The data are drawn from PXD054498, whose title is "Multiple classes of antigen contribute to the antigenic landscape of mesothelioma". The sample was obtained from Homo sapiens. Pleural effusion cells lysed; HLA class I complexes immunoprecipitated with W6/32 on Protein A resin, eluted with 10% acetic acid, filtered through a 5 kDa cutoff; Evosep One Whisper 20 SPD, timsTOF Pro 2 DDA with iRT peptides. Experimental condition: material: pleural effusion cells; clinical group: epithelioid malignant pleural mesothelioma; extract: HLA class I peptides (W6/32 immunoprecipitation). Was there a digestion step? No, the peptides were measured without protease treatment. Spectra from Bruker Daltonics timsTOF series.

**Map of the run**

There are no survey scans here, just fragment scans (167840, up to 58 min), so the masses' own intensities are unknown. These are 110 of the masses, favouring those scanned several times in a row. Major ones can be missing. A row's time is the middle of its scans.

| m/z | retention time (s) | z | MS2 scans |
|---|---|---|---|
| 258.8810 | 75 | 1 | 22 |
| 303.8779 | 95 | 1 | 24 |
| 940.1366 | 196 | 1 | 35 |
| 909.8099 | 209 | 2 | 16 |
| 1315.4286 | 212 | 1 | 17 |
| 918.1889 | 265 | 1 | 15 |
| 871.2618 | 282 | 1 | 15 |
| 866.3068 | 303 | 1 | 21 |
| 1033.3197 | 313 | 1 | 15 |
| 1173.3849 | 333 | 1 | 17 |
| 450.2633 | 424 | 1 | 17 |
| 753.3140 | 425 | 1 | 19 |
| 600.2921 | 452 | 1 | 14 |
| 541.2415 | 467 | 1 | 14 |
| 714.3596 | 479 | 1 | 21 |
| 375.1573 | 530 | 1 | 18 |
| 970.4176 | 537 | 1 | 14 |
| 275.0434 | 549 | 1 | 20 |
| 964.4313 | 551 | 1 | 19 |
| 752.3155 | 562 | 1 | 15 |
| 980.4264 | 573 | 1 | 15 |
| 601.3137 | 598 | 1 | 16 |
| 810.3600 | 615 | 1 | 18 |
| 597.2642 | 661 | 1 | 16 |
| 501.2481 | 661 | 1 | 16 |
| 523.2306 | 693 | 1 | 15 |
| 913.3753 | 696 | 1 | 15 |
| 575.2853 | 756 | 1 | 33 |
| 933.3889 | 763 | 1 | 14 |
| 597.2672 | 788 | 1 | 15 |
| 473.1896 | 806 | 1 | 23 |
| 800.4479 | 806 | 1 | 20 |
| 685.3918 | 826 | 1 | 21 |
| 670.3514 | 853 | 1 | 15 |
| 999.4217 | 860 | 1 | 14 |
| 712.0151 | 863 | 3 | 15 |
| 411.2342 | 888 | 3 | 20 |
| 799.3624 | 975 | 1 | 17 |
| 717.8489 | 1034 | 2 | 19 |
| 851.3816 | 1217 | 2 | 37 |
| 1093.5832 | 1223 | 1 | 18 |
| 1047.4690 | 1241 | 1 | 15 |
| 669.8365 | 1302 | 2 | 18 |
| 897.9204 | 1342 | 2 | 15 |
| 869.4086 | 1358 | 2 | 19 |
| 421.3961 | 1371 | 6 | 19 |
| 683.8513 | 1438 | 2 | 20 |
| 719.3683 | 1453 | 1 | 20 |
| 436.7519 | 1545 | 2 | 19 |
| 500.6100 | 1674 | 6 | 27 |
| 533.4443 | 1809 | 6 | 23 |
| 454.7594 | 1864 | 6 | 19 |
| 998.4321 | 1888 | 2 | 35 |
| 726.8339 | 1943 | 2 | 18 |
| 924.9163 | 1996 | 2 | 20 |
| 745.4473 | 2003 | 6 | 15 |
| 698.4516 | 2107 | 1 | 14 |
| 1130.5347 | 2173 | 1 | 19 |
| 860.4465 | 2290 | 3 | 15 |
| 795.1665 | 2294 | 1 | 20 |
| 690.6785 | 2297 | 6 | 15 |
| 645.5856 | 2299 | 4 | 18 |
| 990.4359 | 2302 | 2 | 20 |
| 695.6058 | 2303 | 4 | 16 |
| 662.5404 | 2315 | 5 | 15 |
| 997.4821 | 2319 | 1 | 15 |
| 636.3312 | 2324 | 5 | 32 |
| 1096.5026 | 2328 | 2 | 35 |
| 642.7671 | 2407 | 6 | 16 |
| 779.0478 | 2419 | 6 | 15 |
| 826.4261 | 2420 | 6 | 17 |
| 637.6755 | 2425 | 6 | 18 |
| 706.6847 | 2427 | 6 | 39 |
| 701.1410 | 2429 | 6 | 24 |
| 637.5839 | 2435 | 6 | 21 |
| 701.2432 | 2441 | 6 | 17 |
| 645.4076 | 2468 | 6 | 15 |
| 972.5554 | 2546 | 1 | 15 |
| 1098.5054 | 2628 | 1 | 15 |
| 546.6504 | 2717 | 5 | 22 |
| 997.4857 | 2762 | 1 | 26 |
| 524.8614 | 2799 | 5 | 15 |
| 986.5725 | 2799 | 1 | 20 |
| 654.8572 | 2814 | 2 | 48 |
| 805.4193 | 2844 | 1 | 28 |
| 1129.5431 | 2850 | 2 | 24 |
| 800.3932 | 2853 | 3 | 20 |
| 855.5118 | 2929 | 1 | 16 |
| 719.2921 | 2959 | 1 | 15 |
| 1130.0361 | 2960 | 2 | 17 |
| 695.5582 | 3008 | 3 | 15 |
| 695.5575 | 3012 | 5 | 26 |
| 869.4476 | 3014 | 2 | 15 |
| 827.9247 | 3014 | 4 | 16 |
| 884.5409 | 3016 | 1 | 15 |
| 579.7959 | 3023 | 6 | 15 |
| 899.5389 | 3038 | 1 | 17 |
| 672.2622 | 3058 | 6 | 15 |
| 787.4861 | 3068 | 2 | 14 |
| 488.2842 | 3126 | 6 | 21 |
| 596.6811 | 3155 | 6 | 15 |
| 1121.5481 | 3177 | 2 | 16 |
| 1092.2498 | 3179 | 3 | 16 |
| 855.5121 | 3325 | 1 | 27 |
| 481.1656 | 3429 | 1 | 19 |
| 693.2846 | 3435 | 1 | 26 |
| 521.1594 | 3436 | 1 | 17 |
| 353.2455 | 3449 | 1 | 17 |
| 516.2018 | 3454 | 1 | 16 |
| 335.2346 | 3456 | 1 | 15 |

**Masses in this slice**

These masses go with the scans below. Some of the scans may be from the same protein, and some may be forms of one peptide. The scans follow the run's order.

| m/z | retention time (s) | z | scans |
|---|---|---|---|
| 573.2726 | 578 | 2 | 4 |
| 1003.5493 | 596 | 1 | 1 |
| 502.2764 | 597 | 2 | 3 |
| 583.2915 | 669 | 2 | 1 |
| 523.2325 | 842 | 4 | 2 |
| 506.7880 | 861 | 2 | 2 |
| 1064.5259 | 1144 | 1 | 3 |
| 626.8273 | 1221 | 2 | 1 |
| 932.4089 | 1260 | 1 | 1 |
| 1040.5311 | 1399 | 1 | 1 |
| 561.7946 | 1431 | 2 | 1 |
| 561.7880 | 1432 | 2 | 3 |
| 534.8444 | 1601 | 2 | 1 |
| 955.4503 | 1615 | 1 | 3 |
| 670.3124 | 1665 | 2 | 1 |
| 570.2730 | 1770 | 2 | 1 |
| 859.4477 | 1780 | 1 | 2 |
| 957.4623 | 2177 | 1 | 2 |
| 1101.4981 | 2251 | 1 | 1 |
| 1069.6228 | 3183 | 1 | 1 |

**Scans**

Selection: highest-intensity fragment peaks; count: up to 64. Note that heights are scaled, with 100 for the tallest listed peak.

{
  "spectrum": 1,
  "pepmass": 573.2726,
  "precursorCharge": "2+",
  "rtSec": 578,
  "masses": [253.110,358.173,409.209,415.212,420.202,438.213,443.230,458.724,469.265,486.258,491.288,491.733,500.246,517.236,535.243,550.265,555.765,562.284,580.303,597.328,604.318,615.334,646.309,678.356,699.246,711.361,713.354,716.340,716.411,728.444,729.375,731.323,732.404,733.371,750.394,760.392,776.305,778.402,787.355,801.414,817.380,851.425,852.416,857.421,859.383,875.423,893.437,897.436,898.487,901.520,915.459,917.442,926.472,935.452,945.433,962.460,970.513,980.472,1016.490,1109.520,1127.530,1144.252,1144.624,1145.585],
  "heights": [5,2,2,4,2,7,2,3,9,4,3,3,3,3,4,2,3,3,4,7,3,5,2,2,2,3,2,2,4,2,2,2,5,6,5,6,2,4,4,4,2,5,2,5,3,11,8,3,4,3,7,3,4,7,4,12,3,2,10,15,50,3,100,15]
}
Putative IDs:
#1 ETKKQYDSF: high
Protein: Transmembrane emp24 domain-containing protein 3 (TMED3, Q9Y3Q3)
Fragment matches:
253.110: y2
438.213: b7-H2O++
469.265: b4-H2O
500.246: y8-NH3++
535.243: internal-KQYD
597.328: b5-H2O
615.334: b5
760.392: b6-H2O
778.402: b6
787.355: y6
875.423: b7-H2O
893.437: b7
897.436: y7-H2O
915.459: y7
962.460: b8-H2O
980.472: b8
1016.490: y8

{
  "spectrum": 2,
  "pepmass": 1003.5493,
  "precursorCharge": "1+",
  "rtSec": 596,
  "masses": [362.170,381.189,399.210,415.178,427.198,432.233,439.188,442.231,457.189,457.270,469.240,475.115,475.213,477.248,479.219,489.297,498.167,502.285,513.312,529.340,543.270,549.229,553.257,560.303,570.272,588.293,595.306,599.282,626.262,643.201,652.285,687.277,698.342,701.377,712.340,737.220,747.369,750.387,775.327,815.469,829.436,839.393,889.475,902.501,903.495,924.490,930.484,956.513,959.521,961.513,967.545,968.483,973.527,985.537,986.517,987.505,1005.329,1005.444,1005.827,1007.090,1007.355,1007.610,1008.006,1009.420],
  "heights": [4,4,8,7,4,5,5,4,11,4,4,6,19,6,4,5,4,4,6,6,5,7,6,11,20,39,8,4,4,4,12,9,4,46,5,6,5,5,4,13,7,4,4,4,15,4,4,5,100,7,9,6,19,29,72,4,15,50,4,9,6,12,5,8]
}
Putative IDs:
#1 TSSAQIIQR: low
#2 PEFTLLQR: low
Protein: RNA-binding protein 7 (RBM7, Q9Y580), if the peptide is right
Fragment matches for the leading candidate:
475.213: b5
529.340: y4
560.303: a6
588.293: b6
701.377: b7
815.469: y7
829.436: b8
902.501: y8
985.537: p-H2O
986.517: p-NH3
987.505: p-NH3 M+1

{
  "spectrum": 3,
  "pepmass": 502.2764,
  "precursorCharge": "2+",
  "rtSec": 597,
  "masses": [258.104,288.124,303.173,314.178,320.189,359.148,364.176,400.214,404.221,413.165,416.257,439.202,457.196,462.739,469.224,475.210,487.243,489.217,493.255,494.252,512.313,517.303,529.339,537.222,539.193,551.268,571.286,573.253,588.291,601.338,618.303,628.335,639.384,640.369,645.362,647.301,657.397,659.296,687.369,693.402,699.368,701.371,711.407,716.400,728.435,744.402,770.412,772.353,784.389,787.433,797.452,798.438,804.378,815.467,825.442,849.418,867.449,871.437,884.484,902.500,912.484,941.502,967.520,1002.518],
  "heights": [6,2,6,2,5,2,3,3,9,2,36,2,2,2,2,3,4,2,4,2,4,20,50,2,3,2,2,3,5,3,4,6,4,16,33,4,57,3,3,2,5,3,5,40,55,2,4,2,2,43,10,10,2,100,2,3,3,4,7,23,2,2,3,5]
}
Putative IDs:
#1 TSSAQIIQR: high
Protein: RNA-binding protein 7 (RBM7, Q9Y580)
Fragment matches:
258.104: b3-H2O
303.173: y2
400.214: internal-SAQI
416.257: y3
457.196: b5-H2O
475.210: b5
512.313: y4-NH3
529.339: y4
588.291: b6
640.369: y5-NH3
657.397: y5
701.371: b7
711.407: y6-NH3
728.435: y6
797.452: y7-H2O
798.438: y7-NH3
815.467: y7
884.484: y8-H2O
902.500: y8

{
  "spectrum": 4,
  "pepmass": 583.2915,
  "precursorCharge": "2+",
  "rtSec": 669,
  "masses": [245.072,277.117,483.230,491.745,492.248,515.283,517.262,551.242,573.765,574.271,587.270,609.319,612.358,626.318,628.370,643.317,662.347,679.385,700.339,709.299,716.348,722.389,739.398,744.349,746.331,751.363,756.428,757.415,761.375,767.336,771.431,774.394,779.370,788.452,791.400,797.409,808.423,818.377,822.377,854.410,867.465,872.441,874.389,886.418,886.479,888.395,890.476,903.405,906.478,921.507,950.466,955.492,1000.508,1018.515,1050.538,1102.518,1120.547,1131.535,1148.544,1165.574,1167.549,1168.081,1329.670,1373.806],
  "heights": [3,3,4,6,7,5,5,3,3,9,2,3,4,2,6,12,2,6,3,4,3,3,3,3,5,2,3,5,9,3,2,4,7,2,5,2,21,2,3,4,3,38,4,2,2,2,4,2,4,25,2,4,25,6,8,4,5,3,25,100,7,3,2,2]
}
Putative IDs:
#1 DEIERTKQF: high
Protein: Meiosis regulator and mRNA stability factor 1 (MARF1, Q9Y4F3)
Fragment matches:
245.072: b2
277.117: y2-NH3
491.745: b8-H2O++
492.248: b8-NH3++
515.283: internal-ERTK
517.262: y8-NH3++
662.347: y5-NH3
679.385: y5
716.348: a6
744.349: b6
791.400: y6-NH3
808.423: y6
872.441: b7
921.507: y7
1000.508: b8
1050.538: y8
1165.574: p

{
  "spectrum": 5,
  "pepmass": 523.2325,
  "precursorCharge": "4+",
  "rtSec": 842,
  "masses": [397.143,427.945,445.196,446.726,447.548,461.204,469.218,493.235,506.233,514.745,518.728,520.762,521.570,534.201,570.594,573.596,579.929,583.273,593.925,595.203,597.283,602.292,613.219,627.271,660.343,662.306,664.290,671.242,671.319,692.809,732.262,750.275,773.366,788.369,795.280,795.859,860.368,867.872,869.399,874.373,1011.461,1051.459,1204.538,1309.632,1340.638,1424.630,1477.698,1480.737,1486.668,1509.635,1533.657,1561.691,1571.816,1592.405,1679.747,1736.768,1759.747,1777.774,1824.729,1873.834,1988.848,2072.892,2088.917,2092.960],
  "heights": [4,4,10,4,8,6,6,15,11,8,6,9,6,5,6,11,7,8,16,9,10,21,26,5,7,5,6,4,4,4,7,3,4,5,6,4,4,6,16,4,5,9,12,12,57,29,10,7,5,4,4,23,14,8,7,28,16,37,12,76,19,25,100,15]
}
Putative IDs:
#1 TDHGSDHHYRGKRDDFF: high
Protein: RNA-binding protein 7 (RBM7, Q9Y580)
Fragment matches:
397.143: internal-DHGS
447.548: y10+++
469.218: y15++++
493.235: y11+++
518.728: p-H2O++++
520.762: y8++
595.203: b6-H2O
602.292: y9++
613.219: b6
662.306: y10-NH3++
732.262: b7-H2O
750.275: b7
860.368: y14-NH3++
1340.638: y10
1477.698: y11
1679.747: y13
1736.768: y14
1759.747: b15-H2O
1777.774: b15
1873.834: y15
1988.848: y16

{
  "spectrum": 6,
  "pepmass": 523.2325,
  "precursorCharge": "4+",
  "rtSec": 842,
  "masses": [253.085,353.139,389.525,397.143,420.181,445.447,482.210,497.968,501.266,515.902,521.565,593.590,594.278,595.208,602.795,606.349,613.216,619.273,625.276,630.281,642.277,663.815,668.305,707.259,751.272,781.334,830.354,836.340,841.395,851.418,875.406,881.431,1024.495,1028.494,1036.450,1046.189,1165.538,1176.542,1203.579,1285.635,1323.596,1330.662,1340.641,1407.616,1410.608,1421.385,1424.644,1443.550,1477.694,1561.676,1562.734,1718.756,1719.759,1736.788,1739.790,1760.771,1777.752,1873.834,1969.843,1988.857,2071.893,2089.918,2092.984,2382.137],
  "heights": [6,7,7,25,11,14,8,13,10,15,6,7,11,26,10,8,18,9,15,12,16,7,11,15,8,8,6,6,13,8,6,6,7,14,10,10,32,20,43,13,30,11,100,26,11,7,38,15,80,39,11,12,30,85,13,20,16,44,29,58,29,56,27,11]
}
Same precursor as scan 5 and at about the same time. The peaks in common include scan 5's b6, b15, y10, y11, y14, y15 and y16.
Putative IDs:
#1 TDHGSDHHYRGKRDDFF: high
Protein: RNA-binding protein 7 (RBM7, Q9Y580)
Fragment matches:
397.143: internal-DHGS
497.968: y16++++
594.278: internal-HHYR
595.208: b6-H2O
613.216: b6
625.276: y15+++
642.277: b16+++
1203.579: y9
1323.596: y10-NH3
1340.641: y10
1477.694: y11
1718.756: y14-H2O
1719.759: y14-NH3
1736.788: y14
1777.752: b15
1873.834: y15
1988.857: y16
2089.918: p

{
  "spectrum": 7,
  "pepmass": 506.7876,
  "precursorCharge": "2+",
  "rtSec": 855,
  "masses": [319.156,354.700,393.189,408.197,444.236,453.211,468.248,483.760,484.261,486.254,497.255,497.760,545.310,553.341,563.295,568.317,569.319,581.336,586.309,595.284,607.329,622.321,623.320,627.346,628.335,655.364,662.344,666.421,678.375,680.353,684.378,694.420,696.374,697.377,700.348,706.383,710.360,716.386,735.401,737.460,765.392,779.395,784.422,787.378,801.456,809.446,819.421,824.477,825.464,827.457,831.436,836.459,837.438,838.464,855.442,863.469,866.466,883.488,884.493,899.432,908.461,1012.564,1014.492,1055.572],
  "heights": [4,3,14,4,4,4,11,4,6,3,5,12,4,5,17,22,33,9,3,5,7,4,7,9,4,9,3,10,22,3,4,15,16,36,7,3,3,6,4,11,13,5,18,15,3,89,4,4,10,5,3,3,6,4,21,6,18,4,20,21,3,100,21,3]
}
Putative IDs:
#1 VDPRLIDGK: fairly high
Protein: Vitamin K-dependent protein C (PROC, P04070)
Fragment matches:
319.156: y3
468.248: b4
553.341: a5
581.336: b5
666.421: a6
694.420: b6
809.446: b7
838.464: a8
866.466: b8
1012.564: p
Probable second peptide in the scan: SAAELRHVM/2 at m/z 507.26, with b6 628.335, y5 655.364, b7 765.392, y7 855.442

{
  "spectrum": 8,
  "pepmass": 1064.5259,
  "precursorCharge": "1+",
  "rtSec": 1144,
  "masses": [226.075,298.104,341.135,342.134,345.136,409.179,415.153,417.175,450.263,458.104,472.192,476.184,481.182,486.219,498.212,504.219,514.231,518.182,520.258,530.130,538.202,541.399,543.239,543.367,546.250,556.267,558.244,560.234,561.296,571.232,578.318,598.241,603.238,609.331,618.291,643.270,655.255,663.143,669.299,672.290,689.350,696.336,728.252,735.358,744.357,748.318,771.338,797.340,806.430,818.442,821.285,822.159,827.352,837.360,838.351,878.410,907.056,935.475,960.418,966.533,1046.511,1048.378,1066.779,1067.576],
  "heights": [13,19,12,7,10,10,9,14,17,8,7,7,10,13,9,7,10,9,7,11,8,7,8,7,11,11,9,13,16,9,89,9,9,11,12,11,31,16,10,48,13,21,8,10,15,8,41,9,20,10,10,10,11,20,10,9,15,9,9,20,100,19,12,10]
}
Putative IDs:
#1 EEVEQGVKF: high
Protein: Transmembrane emp24 domain-containing protein 3 (TMED3, Q9Y3Q3)
Fragment matches:
450.263: y4
486.219: internal-EVEQ
561.296: y5-NH3
578.318: y5
655.255: b6-NH3
689.350: y6-H2O
771.338: b7
806.430: y7
935.475: y8
1046.511: p-H2O

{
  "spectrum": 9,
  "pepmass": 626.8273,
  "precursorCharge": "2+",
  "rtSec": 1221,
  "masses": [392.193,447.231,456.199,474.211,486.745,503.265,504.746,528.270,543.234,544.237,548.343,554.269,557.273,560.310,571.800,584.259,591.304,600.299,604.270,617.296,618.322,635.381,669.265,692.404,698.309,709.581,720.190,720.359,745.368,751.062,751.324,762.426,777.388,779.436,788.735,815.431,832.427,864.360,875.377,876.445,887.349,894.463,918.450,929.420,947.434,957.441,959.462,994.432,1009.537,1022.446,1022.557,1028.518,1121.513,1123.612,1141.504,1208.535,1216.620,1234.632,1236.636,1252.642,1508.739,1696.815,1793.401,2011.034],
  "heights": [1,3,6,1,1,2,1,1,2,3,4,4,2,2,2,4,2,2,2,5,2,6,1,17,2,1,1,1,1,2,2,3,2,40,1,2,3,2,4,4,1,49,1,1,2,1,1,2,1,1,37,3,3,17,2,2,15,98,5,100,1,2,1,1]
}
Putative IDs:
#1 ETKDSGSFLLR: high
Protein: Divergent protein kinase domain 2A (DIPK2A, Q8NDZ4)
Fragment matches:
456.199: b4-H2O
474.211: b4
503.265: y9-NH3++
543.234: b5-H2O
548.343: y4
618.322: p-NH3++
635.381: y5
692.404: y6
779.436: y7
876.445: y8-H2O
894.463: y8
947.434: b9-H2O
1022.557: y9
1123.612: y10
1252.642: p

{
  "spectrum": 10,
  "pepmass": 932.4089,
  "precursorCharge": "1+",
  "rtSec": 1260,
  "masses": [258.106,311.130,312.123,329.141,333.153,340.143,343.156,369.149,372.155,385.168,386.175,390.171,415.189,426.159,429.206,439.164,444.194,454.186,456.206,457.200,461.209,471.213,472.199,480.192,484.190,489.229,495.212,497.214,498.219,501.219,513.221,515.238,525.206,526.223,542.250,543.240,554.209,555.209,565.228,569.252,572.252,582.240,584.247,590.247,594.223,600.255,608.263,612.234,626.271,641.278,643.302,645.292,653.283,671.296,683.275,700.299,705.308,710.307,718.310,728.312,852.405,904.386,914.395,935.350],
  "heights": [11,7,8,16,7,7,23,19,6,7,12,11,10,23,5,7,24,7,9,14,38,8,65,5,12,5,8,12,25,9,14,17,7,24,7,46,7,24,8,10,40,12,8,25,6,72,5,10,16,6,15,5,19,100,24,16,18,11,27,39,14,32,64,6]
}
Putative IDs:
#1 DVQEAGAGW: high
Protein: Tripartite motif-containing protein 14 (TRIM14, Q14142)
Fragment matches:
258.106: internal-QE
311.130: internal-QEA-H2O
329.141: internal-QEA
333.153: y3
343.156: b3
390.171: y4
454.186: b4-H2O
461.209: y5
472.199: b4
515.238: a5
543.240: b5
572.252: y6-H2O
582.240: b6-H2O
590.247: y6
600.255: b6
643.302: a7
653.283: b7-H2O
671.296: b7
700.299: y7-H2O
710.307: b8-H2O
718.310: y7
728.312: b8
914.395: p-H2O

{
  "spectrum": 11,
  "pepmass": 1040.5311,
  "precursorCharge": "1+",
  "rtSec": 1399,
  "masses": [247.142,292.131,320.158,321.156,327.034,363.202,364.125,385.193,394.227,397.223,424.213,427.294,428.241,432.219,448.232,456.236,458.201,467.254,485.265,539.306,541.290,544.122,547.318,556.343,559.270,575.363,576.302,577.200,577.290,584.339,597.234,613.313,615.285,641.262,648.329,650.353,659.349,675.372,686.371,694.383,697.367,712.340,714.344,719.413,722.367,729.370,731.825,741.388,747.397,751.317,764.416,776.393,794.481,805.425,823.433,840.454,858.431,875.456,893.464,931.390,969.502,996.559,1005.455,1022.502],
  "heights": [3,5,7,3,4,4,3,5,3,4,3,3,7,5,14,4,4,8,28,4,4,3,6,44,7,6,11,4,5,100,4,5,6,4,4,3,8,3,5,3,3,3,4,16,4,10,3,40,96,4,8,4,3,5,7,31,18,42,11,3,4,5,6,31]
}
Putative IDs:
#1 AEVKGVYQF: high
Protein: Transmembrane emp24 domain-containing protein 3 (TMED3, Q9Y3Q3)
Fragment matches:
292.131: internal-YQ
320.158: internal-GVY
321.156: internal-GVY M+1
428.241: b4
467.254: b5-H2O
485.265: b5
556.343: a6
584.339: b6
613.313: y5
719.413: a7
729.370: b7-H2O
741.388: y6
747.397: b7
823.433: y7-NH3
840.454: y7
858.431: b8-NH3
875.456: b8
969.502: y8
1022.502: p-H2O

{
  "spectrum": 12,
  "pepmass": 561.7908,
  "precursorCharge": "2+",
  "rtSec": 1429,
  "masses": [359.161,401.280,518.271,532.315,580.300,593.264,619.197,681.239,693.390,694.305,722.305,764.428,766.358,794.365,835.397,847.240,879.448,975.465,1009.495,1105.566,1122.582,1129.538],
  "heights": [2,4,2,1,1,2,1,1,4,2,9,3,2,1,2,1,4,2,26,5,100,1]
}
Putative IDs:
#1 SRDAYEIRL: high
Protein: Peroxisomal membrane protein 11B (PEX11B, O96011)
Fragment matches:
359.161: b3
401.280: y3
518.271: y8++
593.264: b5
693.390: y5
694.305: a6
722.305: b6
764.428: y6
835.397: b7
879.448: y7
1122.582: p

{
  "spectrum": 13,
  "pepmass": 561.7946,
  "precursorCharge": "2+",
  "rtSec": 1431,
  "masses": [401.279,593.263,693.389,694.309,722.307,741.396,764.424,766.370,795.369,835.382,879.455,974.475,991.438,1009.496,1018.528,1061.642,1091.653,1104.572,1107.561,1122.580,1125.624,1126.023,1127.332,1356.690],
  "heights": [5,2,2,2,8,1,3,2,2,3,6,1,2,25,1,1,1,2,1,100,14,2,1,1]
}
Same precursor as scan 12 and at about the same time. Recurring here: that scan's b5, b6, b7, y3, y5, y6 and y7.
Putative IDs:
#1 SRDAYEIRL: high
Protein: Peroxisomal membrane protein 11B (PEX11B, O96011)
Fragment matches:
401.279: y3
593.263: b5
693.389: y5
694.309: a6
722.307: b6
764.424: y6
835.382: b7
879.455: y7
974.475: b8-NH3
1018.528: y8-NH3
1122.580: p

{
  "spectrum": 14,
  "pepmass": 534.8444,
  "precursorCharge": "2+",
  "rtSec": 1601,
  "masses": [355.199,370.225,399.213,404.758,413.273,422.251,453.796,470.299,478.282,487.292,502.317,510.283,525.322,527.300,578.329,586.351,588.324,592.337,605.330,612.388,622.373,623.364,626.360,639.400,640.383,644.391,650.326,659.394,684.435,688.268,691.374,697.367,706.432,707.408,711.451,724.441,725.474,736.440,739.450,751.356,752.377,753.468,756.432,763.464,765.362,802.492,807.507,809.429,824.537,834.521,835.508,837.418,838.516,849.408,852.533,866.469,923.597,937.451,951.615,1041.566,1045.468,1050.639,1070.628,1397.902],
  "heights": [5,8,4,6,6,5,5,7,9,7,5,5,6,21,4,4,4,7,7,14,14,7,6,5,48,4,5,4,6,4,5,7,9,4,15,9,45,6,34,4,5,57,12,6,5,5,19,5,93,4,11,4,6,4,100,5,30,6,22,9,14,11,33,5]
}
Putative IDs:
#1 QRNKLIVVV: fairly high
Protein: Extended synaptotagmin-2 (ESYT2, A0FGR8)
Fragment matches:
527.300: b4
612.388: a5
622.373: b5-H2O
623.364: b5-NH3
640.383: b5
725.474: a6
736.440: b6-NH3
753.468: b6
824.537: a7
834.521: b7-H2O
835.508: b7-NH3
852.533: b7
923.597: y8-NH3

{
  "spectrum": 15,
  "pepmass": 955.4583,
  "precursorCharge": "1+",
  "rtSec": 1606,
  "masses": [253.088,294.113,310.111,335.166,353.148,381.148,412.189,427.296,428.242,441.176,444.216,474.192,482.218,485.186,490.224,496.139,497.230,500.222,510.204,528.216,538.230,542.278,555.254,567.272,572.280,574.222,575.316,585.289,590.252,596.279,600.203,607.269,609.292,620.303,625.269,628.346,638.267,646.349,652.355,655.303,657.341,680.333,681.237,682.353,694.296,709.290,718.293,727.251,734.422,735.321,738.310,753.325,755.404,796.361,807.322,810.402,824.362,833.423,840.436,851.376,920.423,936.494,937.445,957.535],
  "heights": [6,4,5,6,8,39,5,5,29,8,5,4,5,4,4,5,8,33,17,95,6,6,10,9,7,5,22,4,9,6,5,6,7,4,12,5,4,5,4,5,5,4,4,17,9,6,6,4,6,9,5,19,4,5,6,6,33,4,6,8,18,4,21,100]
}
Putative IDs:
#1 DHGAFPQAL: high
Protein: Breast carcinoma-amplified sequence 4 (BCAS4, Q8TDM0)
Fragment matches:
253.088: b2
310.111: b3
353.148: a4
381.148: b4
428.242: y4
444.216: internal-AFPQ
500.222: a5
510.204: b5-H2O
528.216: b5
575.316: y5
625.269: b6
646.349: y6
735.321: b7-H2O
753.325: b7
796.361: a8
824.362: b8
840.436: y8
937.445: p-H2O

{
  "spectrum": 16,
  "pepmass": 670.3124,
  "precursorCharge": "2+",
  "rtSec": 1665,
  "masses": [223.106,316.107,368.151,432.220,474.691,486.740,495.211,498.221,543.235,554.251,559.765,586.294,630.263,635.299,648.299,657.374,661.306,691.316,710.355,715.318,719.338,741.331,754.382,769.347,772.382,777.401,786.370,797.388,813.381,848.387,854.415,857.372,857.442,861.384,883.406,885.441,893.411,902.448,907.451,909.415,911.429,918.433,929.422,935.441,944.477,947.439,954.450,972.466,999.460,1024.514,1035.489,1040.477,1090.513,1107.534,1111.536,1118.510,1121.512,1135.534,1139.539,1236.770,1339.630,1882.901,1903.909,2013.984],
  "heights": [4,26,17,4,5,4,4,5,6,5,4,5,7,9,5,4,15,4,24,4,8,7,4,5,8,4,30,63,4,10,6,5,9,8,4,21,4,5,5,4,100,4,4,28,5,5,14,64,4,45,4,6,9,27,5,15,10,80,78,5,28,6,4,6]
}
Putative IDs:
#1 AEDLNSRVSYW: high
Protein: Transmembrane emp24 domain-containing protein 3 (TMED3, Q9Y3Q3)
Fragment matches:
316.107: b3
368.151: y2
486.740: b9++
543.235: b5
554.251: y4
559.765: b10-NH3++
630.263: b6
661.306: p-H2O++
710.355: y5
769.347: b7-NH3
786.370: b7
797.388: y6
857.442: a8
885.441: b8
893.411: y7-H2O
911.429: y7
944.477: a9
954.450: b9-H2O
972.466: b9
1024.514: y8
1107.534: a10
1118.510: b10-NH3
1121.512: y9-H2O
1135.534: b10
1139.539: y9
1339.630: p

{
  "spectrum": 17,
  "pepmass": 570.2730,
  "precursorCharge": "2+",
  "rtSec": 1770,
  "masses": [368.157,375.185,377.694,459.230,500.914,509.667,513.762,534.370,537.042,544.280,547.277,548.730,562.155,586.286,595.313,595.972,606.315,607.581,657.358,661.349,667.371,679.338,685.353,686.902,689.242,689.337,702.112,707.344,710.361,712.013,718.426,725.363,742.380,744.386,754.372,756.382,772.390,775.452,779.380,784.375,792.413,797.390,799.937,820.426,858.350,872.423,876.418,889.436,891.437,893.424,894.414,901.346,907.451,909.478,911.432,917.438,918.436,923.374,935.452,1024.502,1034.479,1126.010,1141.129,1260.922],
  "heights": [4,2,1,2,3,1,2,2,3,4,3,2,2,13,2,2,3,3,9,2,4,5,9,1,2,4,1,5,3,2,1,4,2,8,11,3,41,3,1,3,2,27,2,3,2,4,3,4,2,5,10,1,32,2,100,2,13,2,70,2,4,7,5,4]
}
Compared with scan 16, this peptide measures about 200.08 Da lighter. The peaks in common include scan 16's y2, y5, y6, y7 and y8. Moved by the same mass: scan 16's b7 to 586.286 (b5 here), b8 to 685.353 (b6 here), b9 to 772.390 (b7 here), b10 to 935.452 (b8 here).
Putative IDs:
#1 DLNSRVSYW: high
Protein: Transmembrane emp24 domain-containing protein 3 (TMED3, Q9Y3Q3)
Fragment matches:
368.157: y2
377.694: b7-H2O++
459.230: b8-H2O++
586.286: b5
657.358: a6
685.353: b6
710.361: y5
744.386: a7
754.372: b7-H2O
772.390: b7
779.380: y6-H2O
797.390: y6
893.424: y7-H2O
894.414: y7-NH3
907.451: a8
911.432: y7
917.438: b8-H2O
918.436: b8-NH3
935.452: b8
1024.502: y8

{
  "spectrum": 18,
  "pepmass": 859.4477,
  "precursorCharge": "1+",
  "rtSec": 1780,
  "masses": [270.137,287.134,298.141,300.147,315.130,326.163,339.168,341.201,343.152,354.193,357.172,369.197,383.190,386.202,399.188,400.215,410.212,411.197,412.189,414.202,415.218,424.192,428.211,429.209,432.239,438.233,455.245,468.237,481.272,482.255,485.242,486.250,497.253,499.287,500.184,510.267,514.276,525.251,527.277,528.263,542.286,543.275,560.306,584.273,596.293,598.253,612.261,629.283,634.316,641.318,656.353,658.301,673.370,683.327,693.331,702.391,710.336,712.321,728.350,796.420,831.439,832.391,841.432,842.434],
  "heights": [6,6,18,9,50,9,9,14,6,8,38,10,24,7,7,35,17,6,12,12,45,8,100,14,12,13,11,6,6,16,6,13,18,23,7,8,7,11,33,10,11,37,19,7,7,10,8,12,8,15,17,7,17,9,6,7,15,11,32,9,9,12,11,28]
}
Putative IDs:
#1 DAIGAVNSL: high
Protein: Meiosis regulator and mRNA stability factor 1 (MARF1, Q9Y4F3)
Fragment matches:
300.147: b3
339.168: b4-H2O
357.172: b4
400.215: a5
415.218: y4-NH3
428.211: b5
429.209: b5 M+1
432.239: y4
486.250: y5-NH3
499.287: a6
527.277: b6
542.286: y6-H2O
543.275: y6-NH3
560.306: y6
641.318: b7
656.353: y7-NH3
673.370: y7
710.336: b8-H2O
728.350: b8
841.432: p-H2O

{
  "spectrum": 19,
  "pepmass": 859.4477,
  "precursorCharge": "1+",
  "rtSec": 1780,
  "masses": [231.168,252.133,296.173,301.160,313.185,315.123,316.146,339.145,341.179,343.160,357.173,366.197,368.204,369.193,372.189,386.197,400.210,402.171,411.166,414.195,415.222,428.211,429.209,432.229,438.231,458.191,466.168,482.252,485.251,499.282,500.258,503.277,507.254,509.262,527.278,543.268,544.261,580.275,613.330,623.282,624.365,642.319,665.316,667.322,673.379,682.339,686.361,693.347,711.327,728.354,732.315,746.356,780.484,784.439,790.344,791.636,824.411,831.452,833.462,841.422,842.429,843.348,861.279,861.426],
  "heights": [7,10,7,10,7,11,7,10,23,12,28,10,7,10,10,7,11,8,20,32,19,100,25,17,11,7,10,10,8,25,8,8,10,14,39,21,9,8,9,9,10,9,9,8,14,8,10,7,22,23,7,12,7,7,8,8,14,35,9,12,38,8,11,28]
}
The same precursor as scan 18 and at about the same time. Recurring here: that scan's b4, b5, b6, b8 and y7.
Putative IDs:
#1 DAIGAVNSL: high
Protein: Meiosis regulator and mRNA stability factor 1 (MARF1, Q9Y4F3)
Fragment matches:
313.185: internal-AIGA
357.173: b4
372.189: internal-AVNS
400.210: a5
415.222: y4-NH3
428.211: b5
429.209: b5 M+1
499.282: a6
503.277: y5
509.262: b6-H2O
527.278: b6
543.268: y6-NH3
673.379: y7
711.327: b8-NH3
728.354: b8
841.422: p-H2O
842.429: p-NH3

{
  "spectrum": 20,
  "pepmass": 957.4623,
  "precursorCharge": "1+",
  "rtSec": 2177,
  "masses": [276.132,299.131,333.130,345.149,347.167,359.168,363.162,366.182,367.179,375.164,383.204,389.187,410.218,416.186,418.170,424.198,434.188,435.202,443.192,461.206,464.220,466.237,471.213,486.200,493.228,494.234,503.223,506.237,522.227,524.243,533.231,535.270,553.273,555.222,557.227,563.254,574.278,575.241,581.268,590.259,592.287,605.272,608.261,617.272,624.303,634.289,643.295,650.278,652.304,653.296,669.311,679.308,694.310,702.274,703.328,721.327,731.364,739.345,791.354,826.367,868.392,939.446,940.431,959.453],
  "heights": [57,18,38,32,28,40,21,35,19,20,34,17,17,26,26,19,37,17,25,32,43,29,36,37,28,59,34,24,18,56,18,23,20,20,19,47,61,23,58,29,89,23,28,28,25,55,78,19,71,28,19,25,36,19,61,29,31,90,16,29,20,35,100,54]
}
Putative IDs:
#1 FAFQSASSL: high
Protein: Meiosis regulator and mRNA stability factor 1 (MARF1, Q9Y4F3)
Fragment matches:
345.149: internal-FQS-H2O
347.167: internal-AFQ
363.162: internal-FQS
366.182: b3
367.179: b3 M+1
464.220: y5
466.237: a4
494.234: b4
553.273: a5
563.254: b5-H2O
574.278: y6-H2O
581.268: b5
592.287: y6
624.303: a6
634.289: b6-H2O
652.304: b6
653.296: b6 M+1
721.327: b7-H2O
739.345: b7
826.367: b8
939.446: p-H2O
940.431: p-NH3

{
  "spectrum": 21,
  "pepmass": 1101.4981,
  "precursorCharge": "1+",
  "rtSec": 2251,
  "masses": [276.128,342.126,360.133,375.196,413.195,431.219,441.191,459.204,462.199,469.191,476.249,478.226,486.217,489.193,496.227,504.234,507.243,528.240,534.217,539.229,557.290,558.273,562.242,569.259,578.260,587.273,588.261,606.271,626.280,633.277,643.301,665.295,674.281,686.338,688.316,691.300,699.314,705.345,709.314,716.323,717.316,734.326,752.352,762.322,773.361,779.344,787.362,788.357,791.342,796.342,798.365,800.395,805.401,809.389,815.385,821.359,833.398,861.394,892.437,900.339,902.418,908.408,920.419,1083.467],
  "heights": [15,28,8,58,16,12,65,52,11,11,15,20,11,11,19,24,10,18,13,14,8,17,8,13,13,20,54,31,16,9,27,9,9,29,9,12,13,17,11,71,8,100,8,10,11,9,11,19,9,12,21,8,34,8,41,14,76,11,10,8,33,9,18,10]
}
Putative IDs:
#1 EETVFQVSY: high
Protein: Meiosis regulator and mRNA stability factor 1 (MARF1, Q9Y4F3)
Fragment matches:
276.128: internal-FQ
360.133: b3
375.196: internal-VFQ
441.191: b4-H2O
459.204: b4
476.249: internal-TVFQ
478.226: y4-H2O
496.227: y4
588.261: b5-H2O
606.271: b5
626.280: y5-NH3
643.301: y5
716.323: b6-H2O
717.316: b6-NH3
734.326: b6
805.401: a7
815.385: b7-H2O
833.398: b7
892.437: a8
902.418: b8-H2O
920.419: b8
1083.467: p-H2O

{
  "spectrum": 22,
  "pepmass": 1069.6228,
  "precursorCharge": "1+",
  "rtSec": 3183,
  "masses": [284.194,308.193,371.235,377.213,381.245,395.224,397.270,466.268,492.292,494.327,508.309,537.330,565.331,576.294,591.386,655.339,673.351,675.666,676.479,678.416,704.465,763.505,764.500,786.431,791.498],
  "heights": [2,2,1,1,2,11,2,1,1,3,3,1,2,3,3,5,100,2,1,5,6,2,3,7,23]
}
Putative IDs:
#1 AVILPPLSPY: high
Protein: NADH dehydrogenase [ubiquinone] 1 alpha subcomplex subunit 3 (NDUFA3, O95167)
Fragment matches:
284.194: b3
308.193: internal-LPP
395.224: internal-PPLS
397.270: b4
494.327: b5
576.294: y5
591.386: b6
655.339: y6-H2O
673.351: y6
704.465: b7
763.505: a8
786.431: y7
791.498: b8

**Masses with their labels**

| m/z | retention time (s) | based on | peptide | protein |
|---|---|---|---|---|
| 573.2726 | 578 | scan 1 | ETKKQYDSF | TMED3 |
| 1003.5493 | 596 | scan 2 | TSSAQIIQR (uncertain) | RBM7, if the peptide is right |
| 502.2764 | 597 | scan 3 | TSSAQIIQR | RBM7 |
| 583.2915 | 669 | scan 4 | DEIERTKQF | MARF1 |
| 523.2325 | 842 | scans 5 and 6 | TDHGSDHHYRGKRDDFF | RBM7 |
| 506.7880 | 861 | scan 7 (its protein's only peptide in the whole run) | VDPRLIDGK | PROC (rests on one peptide) |
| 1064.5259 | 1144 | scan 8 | EEVEQGVKF | TMED3 |
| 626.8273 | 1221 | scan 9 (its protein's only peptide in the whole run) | ETKDSGSFLLR | DIPK2A (rests on one peptide) |
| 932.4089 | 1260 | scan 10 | DVQEAGAGW | TRIM14 |
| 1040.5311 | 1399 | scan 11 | AEVKGVYQF | TMED3 |
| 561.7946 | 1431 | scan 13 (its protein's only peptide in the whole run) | SRDAYEIRL | PEX11B (rests on one peptide) |
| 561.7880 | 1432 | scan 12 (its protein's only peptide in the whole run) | SRDAYEIRL | PEX11B (rests on one peptide) |
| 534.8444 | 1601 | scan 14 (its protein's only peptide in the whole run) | QRNKLIVVV | ESYT2 (rests on one peptide) |
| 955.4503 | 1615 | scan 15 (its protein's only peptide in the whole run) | DHGAFPQAL | BCAS4 (rests on one peptide) |
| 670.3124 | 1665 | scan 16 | AEDLNSRVSYW | TMED3 |
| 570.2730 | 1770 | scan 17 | DLNSRVSYW | TMED3 |
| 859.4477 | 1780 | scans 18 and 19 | DAIGAVNSL | MARF1 |
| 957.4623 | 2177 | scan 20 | FAFQSASSL | MARF1 |
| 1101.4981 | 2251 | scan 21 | EETVFQVSY | MARF1 |
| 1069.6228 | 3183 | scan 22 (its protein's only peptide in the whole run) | AVILPPLSPY | NDUFA3 (rests on one peptide) |

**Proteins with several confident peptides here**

- Scans 1, 8, 11, 16 and 17: 5 peptides of Transmembrane emp24 domain-containing protein 3 (TMED3, Q9Y3Q3). These scans cover residues 43-51, 80-88, 92-100 and 172-182 of its 217 residues.
- Scans 3, 5 and 6: 2 peptides of RNA-binding protein 7 (RBM7, Q9Y580). These scans cover residues 125-133 and 220-236 of its 266 residues. Scan 2 may belong here too.
- Scans 4, 18, 19, 20 and 21: 4 peptides of Meiosis regulator and mRNA stability factor 1 (MARF1, Q9Y4F3). These scans cover residues 152-160, 724-732, 845-853 and 1255-1263 of its 1742 residues.